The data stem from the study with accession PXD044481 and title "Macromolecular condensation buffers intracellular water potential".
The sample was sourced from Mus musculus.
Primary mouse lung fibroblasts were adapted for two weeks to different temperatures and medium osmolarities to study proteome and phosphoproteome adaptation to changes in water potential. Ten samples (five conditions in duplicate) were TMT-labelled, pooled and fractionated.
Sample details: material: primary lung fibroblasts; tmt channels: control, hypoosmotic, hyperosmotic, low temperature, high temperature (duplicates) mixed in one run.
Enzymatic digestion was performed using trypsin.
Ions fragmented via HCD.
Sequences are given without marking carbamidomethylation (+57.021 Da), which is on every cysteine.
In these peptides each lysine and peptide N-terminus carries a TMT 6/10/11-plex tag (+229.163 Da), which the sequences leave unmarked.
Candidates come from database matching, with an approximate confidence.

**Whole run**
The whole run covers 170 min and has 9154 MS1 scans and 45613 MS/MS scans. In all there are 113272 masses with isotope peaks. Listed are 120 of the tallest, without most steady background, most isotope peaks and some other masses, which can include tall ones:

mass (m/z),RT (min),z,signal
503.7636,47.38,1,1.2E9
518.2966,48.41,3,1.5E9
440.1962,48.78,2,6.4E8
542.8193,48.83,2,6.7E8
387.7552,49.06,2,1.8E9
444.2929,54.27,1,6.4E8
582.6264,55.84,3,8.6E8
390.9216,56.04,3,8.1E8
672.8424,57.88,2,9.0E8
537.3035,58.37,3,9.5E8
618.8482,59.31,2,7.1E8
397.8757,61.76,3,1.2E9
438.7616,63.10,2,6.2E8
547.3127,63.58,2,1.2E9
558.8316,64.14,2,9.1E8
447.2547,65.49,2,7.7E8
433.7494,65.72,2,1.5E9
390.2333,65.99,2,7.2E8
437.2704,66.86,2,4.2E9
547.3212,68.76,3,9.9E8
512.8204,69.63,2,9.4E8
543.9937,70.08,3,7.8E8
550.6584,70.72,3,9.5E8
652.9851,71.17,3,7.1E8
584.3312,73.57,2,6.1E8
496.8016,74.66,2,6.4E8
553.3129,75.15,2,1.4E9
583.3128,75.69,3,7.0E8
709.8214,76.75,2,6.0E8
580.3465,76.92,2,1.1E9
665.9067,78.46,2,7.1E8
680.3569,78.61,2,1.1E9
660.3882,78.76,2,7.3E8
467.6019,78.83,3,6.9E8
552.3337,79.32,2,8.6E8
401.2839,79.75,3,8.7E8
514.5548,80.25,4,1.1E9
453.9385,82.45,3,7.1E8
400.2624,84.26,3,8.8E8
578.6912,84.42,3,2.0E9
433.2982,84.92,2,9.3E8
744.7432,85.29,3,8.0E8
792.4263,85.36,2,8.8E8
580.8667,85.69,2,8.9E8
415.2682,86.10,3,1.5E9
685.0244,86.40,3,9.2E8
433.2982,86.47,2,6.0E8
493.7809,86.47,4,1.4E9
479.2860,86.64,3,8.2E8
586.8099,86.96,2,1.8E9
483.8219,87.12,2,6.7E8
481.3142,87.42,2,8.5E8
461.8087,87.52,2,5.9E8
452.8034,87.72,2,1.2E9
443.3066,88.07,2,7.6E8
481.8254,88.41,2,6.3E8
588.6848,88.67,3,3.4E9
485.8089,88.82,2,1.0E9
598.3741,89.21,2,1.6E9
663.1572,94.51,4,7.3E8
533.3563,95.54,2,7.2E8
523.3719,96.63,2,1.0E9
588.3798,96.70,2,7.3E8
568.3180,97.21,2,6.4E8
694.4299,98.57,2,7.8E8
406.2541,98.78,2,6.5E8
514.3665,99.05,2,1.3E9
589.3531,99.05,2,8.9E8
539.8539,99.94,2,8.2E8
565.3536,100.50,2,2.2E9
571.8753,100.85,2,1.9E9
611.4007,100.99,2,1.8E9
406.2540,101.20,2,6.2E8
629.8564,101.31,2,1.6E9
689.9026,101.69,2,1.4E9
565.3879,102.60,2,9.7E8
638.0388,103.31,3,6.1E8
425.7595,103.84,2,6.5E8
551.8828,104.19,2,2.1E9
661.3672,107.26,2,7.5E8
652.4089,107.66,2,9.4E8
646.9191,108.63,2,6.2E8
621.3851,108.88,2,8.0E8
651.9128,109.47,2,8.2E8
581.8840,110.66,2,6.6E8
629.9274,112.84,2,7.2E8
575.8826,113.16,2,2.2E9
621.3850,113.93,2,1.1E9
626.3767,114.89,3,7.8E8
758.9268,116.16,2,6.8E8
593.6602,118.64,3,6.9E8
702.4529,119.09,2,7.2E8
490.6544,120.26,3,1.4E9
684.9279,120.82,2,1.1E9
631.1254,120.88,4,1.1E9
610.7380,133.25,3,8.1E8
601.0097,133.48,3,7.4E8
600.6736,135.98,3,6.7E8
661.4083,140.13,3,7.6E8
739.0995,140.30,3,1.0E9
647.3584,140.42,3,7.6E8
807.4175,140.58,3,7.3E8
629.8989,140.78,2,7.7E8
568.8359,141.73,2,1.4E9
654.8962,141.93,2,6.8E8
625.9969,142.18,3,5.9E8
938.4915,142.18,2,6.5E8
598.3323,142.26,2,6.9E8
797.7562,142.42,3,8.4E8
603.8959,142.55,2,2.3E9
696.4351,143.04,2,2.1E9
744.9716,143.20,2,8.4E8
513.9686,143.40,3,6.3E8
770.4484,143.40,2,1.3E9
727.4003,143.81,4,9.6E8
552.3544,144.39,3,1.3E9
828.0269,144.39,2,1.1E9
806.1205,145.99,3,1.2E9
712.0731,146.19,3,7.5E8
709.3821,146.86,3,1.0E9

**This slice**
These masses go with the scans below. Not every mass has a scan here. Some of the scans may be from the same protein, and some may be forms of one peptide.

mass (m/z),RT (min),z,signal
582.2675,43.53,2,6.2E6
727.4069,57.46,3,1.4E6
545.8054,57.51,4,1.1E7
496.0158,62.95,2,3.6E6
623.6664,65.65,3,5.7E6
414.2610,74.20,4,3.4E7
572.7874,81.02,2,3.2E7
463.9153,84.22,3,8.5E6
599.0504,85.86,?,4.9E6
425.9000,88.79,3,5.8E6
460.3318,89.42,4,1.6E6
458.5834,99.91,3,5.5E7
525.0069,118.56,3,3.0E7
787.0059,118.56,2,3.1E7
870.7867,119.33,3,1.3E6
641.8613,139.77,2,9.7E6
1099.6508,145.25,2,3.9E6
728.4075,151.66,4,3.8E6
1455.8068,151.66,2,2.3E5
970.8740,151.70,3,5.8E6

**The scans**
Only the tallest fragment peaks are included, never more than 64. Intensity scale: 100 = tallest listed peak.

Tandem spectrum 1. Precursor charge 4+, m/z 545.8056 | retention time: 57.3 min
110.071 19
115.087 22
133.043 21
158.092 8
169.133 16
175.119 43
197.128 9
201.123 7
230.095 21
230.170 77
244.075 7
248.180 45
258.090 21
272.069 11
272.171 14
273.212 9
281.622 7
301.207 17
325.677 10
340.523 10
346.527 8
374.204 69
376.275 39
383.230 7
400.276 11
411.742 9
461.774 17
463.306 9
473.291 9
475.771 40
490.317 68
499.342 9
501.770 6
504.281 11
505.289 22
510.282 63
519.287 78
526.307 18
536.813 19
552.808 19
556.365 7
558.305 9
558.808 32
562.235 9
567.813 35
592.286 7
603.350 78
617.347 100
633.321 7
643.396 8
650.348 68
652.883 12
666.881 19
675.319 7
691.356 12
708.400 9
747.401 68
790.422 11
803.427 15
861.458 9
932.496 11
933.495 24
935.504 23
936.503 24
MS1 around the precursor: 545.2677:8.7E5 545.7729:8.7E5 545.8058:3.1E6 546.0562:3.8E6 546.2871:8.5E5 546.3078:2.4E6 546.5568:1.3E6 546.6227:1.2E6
Interpreted peaks: 376.28 y1 | 490.32 y2 | 650.35 y3 | 325.68 y3^2 | 747.40 y4 | 374.20 y4^2 | 383.23 b4^2 | 411.74 b5^2 | 475.77 b6^2 | 519.29 b7^2 | 346.53 b7^3 | 567.81 b8^2 | 617.35 b9^2 | 666.88 b10^2 | 473.29 y2-17 | 633.32 y3-17 | 510.28 b7-18^2 | 558.81 b8-18^2 | 708.40 b11-18^2 | 169.13 int PV-28 | 197.13 int PV | 201.12 int VT | 230.10 int PC-28 | 258.09 int PC | 110.07 H immonium | 133.04 C(cam) immonium | 230.17 tag ion
Peptide matches:
- RELHGQSPVVTPCNK: 99%

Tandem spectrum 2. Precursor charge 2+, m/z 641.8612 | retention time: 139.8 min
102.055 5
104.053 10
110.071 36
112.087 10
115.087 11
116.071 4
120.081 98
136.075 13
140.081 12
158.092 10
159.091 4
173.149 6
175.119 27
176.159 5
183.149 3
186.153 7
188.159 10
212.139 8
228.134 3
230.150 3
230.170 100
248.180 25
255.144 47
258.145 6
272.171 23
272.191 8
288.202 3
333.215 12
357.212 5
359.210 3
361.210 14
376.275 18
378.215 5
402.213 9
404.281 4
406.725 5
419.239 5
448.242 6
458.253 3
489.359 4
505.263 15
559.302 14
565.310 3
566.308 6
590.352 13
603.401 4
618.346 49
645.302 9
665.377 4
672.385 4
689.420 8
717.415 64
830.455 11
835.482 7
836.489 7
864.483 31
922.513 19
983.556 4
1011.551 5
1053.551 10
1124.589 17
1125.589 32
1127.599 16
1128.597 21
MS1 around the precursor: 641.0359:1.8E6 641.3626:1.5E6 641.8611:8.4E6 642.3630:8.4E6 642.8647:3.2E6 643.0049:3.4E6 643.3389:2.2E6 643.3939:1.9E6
Interpreted peaks: 175.12 y1 | 272.17 y2 | 419.24 y3 | 566.31 y4 | 665.38 y5 | 835.48 y7 | 922.51 y8 | 361.21 b1 | 448.24 b2 | 505.26 b3 | 618.35 b4 | 717.42 b5 | 864.48 b6 | 1011.55 b7 | 158.09 y1-17 | 255.14 y2-17 | 402.21 y3-17 | 333.22 a1 | 590.35 a4 | 689.42 a5 | 836.49 a6 | 983.56 a7 | 258.15 int SGL | 357.21 int SGLV | 104.05 M immonium | 112.09 R-17 immonium | 120.08 F immonium | 230.17 tag ion
Peptide matches:
- MSGLVFFPR: 99%

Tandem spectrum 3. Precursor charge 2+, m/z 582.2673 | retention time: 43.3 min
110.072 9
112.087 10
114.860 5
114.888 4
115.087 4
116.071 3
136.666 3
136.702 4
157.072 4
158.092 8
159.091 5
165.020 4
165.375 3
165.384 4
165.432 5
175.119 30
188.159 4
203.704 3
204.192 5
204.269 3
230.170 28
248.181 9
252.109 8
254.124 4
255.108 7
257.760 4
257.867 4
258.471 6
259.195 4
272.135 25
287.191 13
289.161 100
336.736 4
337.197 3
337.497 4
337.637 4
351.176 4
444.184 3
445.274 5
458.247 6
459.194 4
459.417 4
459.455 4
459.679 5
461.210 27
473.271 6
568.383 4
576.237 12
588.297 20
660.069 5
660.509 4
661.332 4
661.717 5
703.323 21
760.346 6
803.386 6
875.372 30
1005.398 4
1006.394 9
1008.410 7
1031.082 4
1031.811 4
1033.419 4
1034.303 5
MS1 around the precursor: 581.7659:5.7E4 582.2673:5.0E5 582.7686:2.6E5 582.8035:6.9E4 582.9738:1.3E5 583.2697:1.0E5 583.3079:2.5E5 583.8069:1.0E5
Interpreted peaks: 175.12 y1 | 289.16 y2 | 461.21 y4 | 576.24 y5 | 287.19 b1 | 473.27 b2 | 588.30 b3 | 703.32 b4 | 760.35 b5 | 875.37 b6 | 158.09 y1-17 | 272.14 y2-17 | 444.18 y4-17 | 259.20 a1 | 445.27 a2 | 112.09 R-17 immonium | 159.09 W immonium | 230.17 tag ion
Peptide matches:
- GWDDGDNR: 99%

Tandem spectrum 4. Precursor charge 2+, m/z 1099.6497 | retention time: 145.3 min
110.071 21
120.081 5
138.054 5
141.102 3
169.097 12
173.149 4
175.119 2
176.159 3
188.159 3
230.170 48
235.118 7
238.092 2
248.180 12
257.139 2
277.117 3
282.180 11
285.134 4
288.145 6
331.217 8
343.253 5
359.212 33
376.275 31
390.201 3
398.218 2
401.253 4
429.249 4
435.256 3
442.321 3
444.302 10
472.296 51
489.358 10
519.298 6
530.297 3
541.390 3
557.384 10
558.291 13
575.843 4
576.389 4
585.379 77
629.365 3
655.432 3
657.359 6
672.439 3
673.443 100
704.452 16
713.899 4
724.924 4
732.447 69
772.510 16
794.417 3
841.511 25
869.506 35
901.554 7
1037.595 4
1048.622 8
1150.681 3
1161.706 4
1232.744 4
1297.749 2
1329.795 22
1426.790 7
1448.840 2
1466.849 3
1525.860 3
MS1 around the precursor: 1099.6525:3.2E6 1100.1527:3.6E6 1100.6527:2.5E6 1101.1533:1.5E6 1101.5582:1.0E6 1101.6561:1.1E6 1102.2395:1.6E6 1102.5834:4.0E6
Interpreted peaks: 376.28 y1 | 489.36 y2 | 576.39 y3 | 673.44 y4 | 772.51 y5 | 901.55 y6 | 1048.62 y7 | 1161.71 y8 | 1232.74 y9 | 1329.80 y10 | 1466.85 y11 | 359.21 b1 | 472.30 b2 | 585.38 b3 | 732.45 b4 | 869.51 b5 | 1037.60 b7 | 519.30 b7^2 | 1150.68 b8 | 575.84 b8^2 | 1297.75 b9 | 1426.79 b10 | 713.90 b10^2 | 1525.86 b11 | 655.43 y4-18 | 1448.84 y11-18 | 724.92 y11-18^2 | 331.22 a1 | 444.30 a2 | 557.38 a3 | 704.45 a4 | 841.51 a5 | 141.10 int PA-28 | 169.10 int PA | 235.12 int HP | 257.14 int FH-28 | 277.12 int FE | 282.18 int PAL | 285.13 int FH | 390.20 int LFE | 398.22 int LFH | 429.25 int PALF | 558.29 int PALFE | 657.36 int PALFEV | 110.07 H immonium | 120.08 F immonium | 230.17 tag ion
Peptide matches:
- ELLFHPALFEVPSLK: 99%

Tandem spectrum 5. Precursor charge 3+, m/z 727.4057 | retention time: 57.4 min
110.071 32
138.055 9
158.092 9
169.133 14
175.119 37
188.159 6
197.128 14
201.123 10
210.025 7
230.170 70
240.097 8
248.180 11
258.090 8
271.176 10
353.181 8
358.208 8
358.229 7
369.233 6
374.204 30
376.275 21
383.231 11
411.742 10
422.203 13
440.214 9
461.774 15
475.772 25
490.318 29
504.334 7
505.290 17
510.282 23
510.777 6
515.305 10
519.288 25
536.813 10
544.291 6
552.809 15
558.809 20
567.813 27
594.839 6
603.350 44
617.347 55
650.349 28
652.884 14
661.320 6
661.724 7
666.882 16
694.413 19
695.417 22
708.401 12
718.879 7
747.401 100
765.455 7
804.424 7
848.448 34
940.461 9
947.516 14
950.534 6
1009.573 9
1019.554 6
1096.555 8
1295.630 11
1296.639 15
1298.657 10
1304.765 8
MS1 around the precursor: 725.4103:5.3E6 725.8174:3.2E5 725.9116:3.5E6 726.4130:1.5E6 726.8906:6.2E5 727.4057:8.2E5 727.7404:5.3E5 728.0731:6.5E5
The same neutral mass as scan 1, at another charge and at about the same time. The peaks in common include scan 1's b8^2, b9^2, b10^2, y1, y2, y3, y4 and y4^2.
Interpreted peaks: 376.28 y1 | 490.32 y2 | 650.35 y3 | 747.40 y4 | 374.20 y4^2 | 848.45 y5 | 947.52 y6 | 765.46 b4 | 383.23 b4^2 | 411.74 b5^2 | 950.53 b6 | 475.77 b6^2 | 519.29 b7^2 | 567.81 b8^2 | 617.35 b9^2 | 666.88 b10^2 | 1019.55 b7-18 | 510.28 b7-18^2 | 510.78 b7-17^2 | 558.81 b8-18^2 | 708.40 b11-18^2 | 169.13 int PV-28 | 197.13 int PV | 201.12 int VT | 258.09 int PC | 110.07 H immonium | 230.17 tag ion
Peptide matches:
- RELHGQSPVVTPCNK: 99%

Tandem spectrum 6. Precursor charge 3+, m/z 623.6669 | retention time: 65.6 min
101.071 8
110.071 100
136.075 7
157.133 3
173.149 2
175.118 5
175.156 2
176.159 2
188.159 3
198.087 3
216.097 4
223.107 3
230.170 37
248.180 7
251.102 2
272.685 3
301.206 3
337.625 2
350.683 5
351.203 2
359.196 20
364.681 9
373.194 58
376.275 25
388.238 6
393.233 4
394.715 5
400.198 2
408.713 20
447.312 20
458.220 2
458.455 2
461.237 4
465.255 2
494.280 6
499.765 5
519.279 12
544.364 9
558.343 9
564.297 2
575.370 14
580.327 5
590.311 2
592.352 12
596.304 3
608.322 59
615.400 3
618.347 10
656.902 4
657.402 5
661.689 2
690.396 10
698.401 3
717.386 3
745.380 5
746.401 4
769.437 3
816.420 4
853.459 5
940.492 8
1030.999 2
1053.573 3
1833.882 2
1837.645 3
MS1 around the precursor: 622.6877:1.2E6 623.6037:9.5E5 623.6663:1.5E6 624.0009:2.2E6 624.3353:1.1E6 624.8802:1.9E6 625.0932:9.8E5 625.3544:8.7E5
Interpreted peaks: 376.28 y1 | 447.31 y2 | 575.37 y3 | 690.40 y4 | 853.46 y5 | 940.49 y6 | 1053.57 y7 | 393.23 b1 | 494.28 b2 | 608.32 b3 | 745.38 b4 | 373.19 b4^2 | 816.42 b5 | 408.71 b5^2 | 465.26 b6^2 | 558.34 y3-17 | 364.68 b4-17^2 | 400.20 b5-17^2 | 499.77 b7-18^2 | 580.33 a3 | 717.39 a4 | 198.09 int TN-18 | 216.10 int TN | 223.11 int SY-28 | 251.10 int SY | 101.07 Q immonium | 110.07 H immonium | 136.08 Y immonium | 230.17 tag ion
Peptide matches:
- YTNHALSYDQAK: 99%

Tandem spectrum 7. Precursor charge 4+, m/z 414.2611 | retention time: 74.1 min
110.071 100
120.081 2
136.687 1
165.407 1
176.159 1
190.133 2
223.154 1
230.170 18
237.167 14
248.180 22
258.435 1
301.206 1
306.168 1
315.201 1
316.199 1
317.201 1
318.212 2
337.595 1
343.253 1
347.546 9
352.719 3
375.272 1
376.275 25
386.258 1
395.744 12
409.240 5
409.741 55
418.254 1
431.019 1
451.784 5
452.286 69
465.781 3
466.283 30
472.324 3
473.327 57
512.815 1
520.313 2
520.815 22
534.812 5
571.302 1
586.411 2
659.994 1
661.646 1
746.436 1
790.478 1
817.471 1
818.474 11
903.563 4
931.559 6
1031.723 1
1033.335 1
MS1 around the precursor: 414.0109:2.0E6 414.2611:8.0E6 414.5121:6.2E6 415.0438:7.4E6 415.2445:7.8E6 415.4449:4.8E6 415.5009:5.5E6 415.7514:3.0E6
Interpreted peaks: 376.28 y1 | 473.33 y2 | 237.17 y2^2 | 586.41 y3 | 931.56 b4 | 466.28 b4^2 | 534.81 b5^2 | 903.56 a4 | 110.07 H immonium | 230.17 tag ion
Peptide matches:
- EQKSHLPK: 70%
- other: 30%

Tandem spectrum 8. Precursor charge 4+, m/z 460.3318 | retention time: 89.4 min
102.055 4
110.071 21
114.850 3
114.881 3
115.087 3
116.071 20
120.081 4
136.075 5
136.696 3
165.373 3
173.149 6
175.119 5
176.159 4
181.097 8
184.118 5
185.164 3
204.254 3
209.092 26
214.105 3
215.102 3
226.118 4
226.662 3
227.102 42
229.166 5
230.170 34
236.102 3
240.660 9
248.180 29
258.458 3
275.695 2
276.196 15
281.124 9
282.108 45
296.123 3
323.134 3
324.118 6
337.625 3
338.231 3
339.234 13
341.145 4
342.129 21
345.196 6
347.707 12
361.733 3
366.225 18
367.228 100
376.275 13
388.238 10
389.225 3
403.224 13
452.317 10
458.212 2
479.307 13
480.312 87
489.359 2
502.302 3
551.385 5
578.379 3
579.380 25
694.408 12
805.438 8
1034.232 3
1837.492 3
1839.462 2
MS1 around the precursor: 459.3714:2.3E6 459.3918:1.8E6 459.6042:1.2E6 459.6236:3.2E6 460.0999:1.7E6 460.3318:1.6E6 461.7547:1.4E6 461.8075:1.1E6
Interpreted peaks: no assignments
Peptide matches: no peptide assigned

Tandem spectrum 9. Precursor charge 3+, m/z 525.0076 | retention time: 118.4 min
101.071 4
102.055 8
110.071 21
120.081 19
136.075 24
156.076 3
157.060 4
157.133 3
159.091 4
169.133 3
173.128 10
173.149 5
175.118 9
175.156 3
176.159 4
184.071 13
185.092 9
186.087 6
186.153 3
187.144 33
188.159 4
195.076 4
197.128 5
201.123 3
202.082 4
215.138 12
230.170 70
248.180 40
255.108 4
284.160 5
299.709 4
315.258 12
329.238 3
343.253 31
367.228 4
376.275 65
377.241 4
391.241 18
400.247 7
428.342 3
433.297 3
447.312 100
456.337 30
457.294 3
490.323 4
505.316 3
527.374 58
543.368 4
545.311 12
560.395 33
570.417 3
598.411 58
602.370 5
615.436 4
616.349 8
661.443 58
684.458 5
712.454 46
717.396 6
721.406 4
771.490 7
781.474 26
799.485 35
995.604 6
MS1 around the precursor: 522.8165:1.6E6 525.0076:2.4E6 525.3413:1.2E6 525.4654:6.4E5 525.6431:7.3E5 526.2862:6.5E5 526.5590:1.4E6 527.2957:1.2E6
Interpreted peaks: 376.28 y1 | 447.31 y2 | 560.40 y3 | 661.44 y4 | 343.25 b1 | 456.34 b2 | 527.37 b3 | 598.41 b4 | 712.45 b5 | 799.49 b6 | 543.37 y3-17 | 781.47 b6-18 | 995.60 b8-18 | 315.26 a1 | 428.34 a2 | 570.42 a4 | 684.46 a5 | 771.49 a6 | 173.13 int SI-28 | 184.07 int NS-18 | 186.09 int AN | 187.14 int IT-28 | 197.13 int IT-18 | 201.12 int SI | 202.08 int NS | 215.14 int IT | 230.17 tag ion
Peptide matches:
- IIAANSITLAK: 99%

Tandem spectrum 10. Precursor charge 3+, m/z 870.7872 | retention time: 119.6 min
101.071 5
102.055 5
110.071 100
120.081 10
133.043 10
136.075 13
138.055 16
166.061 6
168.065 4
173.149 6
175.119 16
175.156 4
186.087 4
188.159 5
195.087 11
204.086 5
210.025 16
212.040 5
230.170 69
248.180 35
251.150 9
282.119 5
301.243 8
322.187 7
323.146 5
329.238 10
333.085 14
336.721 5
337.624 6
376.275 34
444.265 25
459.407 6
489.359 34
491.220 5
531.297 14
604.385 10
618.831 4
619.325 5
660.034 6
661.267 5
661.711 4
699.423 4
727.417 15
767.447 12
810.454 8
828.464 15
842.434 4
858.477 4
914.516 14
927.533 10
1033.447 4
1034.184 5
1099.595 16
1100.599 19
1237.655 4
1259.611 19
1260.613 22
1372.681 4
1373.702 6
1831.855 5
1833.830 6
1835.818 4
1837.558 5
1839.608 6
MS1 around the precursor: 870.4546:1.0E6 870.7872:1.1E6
Interpreted peaks: no assignments
Peptide matches: unassigned

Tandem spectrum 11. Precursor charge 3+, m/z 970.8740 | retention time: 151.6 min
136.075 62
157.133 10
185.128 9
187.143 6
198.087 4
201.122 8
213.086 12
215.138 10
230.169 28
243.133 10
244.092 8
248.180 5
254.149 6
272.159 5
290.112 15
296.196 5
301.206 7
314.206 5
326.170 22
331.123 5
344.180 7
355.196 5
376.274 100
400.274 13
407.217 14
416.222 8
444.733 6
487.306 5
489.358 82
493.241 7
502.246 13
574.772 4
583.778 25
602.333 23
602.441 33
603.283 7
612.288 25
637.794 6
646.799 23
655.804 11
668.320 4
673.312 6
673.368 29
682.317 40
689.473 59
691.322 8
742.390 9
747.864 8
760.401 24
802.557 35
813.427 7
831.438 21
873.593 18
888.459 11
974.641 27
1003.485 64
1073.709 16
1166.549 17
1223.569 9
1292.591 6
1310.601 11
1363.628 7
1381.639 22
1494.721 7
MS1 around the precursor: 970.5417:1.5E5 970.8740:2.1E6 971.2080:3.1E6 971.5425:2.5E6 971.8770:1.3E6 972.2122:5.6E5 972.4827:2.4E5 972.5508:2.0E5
Interpreted peaks: 376.27 y1 | 489.36 y2 | 602.44 y3 | 689.47 y4 | 802.56 y5 | 873.59 y6 | 974.64 y7 | 1073.71 y8 | 301.21 b1 | 400.27 b2 | 487.31 b3 | 602.33 b4 | 673.37 b5 | 760.40 b6 | 831.44 b7 | 888.46 b8 | 1003.49 b9 | 1166.55 b10 | 1223.57 b11 | 1310.60 b12 | 1381.64 b13 | 1494.72 b14 | 742.39 b6-18 | 813.43 b7-18 | 1292.59 b12-18 | 1363.63 b13-18 | 157.13 int AI-28 | 185.13 int AI | 187.14 int TL-28 | 201.12 int VT | 215.14 int TL | 243.13 int IE | 244.09 int AGD | 254.15 int SAI-18 | 272.16 int SAI | 296.20 int TLV-18 | 314.21 int TLV | 326.17 int IET-18 | 331.12 int SAGD | 344.18 int IET | 136.08 Y immonium | 230.17 tag ion
Peptide matches:
- AVSDASAGDYGSAIETLVTAISLIK: 99%

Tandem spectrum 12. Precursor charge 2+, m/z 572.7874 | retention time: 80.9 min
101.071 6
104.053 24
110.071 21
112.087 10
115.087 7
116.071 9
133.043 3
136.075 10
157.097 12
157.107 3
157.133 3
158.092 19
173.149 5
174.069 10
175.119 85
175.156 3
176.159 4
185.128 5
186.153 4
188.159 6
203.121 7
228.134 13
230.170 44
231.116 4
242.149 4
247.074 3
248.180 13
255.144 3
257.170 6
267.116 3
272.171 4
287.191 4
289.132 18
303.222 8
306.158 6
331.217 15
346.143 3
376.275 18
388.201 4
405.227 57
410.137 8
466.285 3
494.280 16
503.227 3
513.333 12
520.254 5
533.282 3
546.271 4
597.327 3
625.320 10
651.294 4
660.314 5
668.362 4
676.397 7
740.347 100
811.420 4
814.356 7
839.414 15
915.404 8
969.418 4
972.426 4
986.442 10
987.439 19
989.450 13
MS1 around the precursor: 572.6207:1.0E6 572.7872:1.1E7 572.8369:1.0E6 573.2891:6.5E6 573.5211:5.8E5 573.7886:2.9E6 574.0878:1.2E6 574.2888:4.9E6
Interpreted peaks: 175.12 y1 | 306.16 y2 | 405.23 y3 | 520.25 y4 | 651.29 y5 | 814.36 y6 | 331.22 b1 | 494.28 b2 | 625.32 b3 | 740.35 b4 | 839.41 b5 | 157.11 y1-18 | 158.09 y1-17 | 289.13 y2-17 | 388.20 y3-17 | 503.23 y4-17 | 303.22 a1 | 466.29 a2 | 597.33 a3 | 811.42 a5 | 203.12 int VM-28 | 231.12 int VM | 247.07 int MD | 346.14 int MDV | 410.14 int YMD | 104.05 M immonium | 112.09 R-17 immonium | 136.08 Y immonium | 230.17 tag ion
Peptide matches:
- TYMDVMR: 99%

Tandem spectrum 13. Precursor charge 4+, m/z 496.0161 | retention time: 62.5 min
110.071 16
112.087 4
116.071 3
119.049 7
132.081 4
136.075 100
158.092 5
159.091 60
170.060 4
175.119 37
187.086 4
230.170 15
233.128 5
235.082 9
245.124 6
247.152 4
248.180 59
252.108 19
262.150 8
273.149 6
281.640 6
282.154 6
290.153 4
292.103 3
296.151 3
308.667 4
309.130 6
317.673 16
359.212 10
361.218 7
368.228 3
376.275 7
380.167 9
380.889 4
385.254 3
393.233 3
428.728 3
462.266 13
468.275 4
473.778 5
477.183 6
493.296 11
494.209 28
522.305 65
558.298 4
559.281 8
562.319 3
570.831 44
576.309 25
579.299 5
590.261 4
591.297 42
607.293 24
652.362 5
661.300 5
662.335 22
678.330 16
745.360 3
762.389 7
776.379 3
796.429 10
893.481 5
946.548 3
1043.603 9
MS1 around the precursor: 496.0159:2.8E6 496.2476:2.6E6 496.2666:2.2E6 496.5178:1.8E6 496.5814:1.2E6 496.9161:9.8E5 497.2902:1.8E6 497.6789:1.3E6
Interpreted peaks: no assignments
Peptide matches: no reliable match

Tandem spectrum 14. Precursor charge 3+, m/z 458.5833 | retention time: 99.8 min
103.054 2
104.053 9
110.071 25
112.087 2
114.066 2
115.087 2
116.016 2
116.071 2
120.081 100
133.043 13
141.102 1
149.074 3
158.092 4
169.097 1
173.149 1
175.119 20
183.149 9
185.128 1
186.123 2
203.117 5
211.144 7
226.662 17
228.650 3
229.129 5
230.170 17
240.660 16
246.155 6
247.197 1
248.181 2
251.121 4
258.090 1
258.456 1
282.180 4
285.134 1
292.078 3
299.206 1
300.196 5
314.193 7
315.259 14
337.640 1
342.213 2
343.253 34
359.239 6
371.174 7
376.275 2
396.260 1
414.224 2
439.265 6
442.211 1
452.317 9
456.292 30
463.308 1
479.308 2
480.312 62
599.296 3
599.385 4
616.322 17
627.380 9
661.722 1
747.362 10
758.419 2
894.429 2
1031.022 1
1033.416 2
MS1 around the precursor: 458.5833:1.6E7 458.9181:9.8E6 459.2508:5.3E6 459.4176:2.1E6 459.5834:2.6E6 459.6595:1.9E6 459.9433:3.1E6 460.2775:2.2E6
Interpreted peaks: 175.12 y1 | 246.16 y2 | 359.24 y3 | 456.29 y4 | 228.65 y4^2 | 616.32 y5 | 747.36 y6 | 894.43 y7 | 343.25 b1 | 480.31 b2 | 240.66 b2^2 | 627.38 b3 | 314.19 b3^2 | 758.42 b4 | 158.09 y1-17 | 229.13 y2-17 | 342.21 y3-17 | 439.27 y4-17 | 599.30 y5-17 | 315.26 a1 | 452.32 a2 | 599.39 a3 | 183.15 int PL-28 | 185.13 int LA | 211.14 int PL | 258.09 int CP | 282.18 int PLA | 285.13 int HF | 292.08 int MC | 371.17 int CPL | 442.21 int CPLA | 104.05 M immonium | 110.07 H immonium | 112.09 R-17 immonium | 120.08 F immonium | 133.04 C(cam) immonium | 230.17 tag ion
Peptide matches:
- IHFMCPLAR: 99%

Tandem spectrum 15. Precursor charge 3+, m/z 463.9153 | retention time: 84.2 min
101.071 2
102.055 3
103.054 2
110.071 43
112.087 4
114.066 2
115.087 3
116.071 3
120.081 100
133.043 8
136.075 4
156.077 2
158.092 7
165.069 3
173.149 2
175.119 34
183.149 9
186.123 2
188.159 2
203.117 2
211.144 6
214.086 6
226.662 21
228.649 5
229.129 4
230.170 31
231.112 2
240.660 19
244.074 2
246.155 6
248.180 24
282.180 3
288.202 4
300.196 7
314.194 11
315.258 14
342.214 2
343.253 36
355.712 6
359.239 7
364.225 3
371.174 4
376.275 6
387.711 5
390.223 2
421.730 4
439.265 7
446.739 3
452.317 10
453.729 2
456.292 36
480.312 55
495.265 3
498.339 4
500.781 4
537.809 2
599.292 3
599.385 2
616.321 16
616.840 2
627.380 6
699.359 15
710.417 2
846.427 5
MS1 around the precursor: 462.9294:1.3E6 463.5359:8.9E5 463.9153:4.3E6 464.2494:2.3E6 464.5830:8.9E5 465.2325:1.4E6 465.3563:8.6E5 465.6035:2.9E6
Against scan 14, this peptide measures about 16.00 Da heavier. Shared peaks include scan 14's b3, b3^2, y1, y2, y3, y4, y4^2 and y5.
Interpreted peaks: 175.12 y1 | 246.16 y2 | 359.24 y3 | 456.29 y4 | 228.65 y4^2 | 616.32 y5 | 343.25 b1 | 480.31 b2 | 240.66 b2^2 | 627.38 b3 | 314.19 b3^2 | 387.71 b4^2 | 158.09 y1-17 | 229.13 y2-17 | 342.21 y3-17 | 439.27 y4-17 | 599.29 y5-17 | 699.36 y6-64 | 846.43 y7-64 | 710.42 b4-64 | 315.26 a1 | 452.32 a2 | 599.39 a3 | 183.15 int PL-28 | 211.14 int PL | 282.18 int PLA | 371.17 int CPL | 110.07 H immonium | 112.09 R-17 immonium | 120.08 F immonium | 133.04 C(cam) immonium | 230.17 tag ion
Peptide matches:
- IHFM(+15.99)CPLAR: 99%

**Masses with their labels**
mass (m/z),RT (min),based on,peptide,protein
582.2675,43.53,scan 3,GWDDGDNR,Tex264
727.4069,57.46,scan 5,RELHGQSPVVTPCNK,Cpsf6
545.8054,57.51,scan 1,RELHGQSPVVTPCNK,Cpsf6
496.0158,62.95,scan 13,unknown,-
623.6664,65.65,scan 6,YTNHALSYDQAK,Exog
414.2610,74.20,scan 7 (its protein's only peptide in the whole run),EQKSHLPK (uncertain),"Kif4-ps, if the peptide is right (rests on one peptide)"
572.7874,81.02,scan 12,TYMDVMR,Sf3b1
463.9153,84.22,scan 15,IHFM(+15.99)CPLAR,Tex264
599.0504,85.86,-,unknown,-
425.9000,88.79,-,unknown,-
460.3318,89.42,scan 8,unknown,-
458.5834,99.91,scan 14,IHFMCPLAR,Tex264
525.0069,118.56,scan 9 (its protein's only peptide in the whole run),IIAANSITLAK,Impa1 (rests on one peptide)
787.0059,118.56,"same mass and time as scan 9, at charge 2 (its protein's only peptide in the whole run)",IIAANSITLAK,Impa1 (rests on one peptide)
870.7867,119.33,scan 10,unknown,-
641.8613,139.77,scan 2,MSGLVFFPR,Exog
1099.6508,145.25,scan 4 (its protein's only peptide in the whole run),ELLFHPALFEVPSLK,Nrbp1 (rests on one peptide)
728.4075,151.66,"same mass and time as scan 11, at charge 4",AVSDASAGDYGSAIETLVTAISLIK,Cpsf6
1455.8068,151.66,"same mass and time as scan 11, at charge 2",AVSDASAGDYGSAIETLVTAISLIK,Cpsf6
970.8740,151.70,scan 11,AVSDASAGDYGSAIETLVTAISLIK,Cpsf6

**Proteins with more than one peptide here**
- Scans 1, 5 and 11: 2 peptides of Cleavage and polyadenylation specificity factor subunit 6 (Cpsf6, Q6NVF9). These scans cover residues 147-161 and 432-456 of its 551 residues.
- Scans 2 and 6: 2 peptides of Nuclease EXOG, mitochondrial (Exog, Q8C163). These scans cover residues 77-88 and 275-283 of its 368 residues.
- Scans 3, 14 and 15: 2 peptides of Testis-expressed protein 264 homolog (Tex264, E9Q137). These scans cover residues 178-186 and 250-257 of its 309 residues.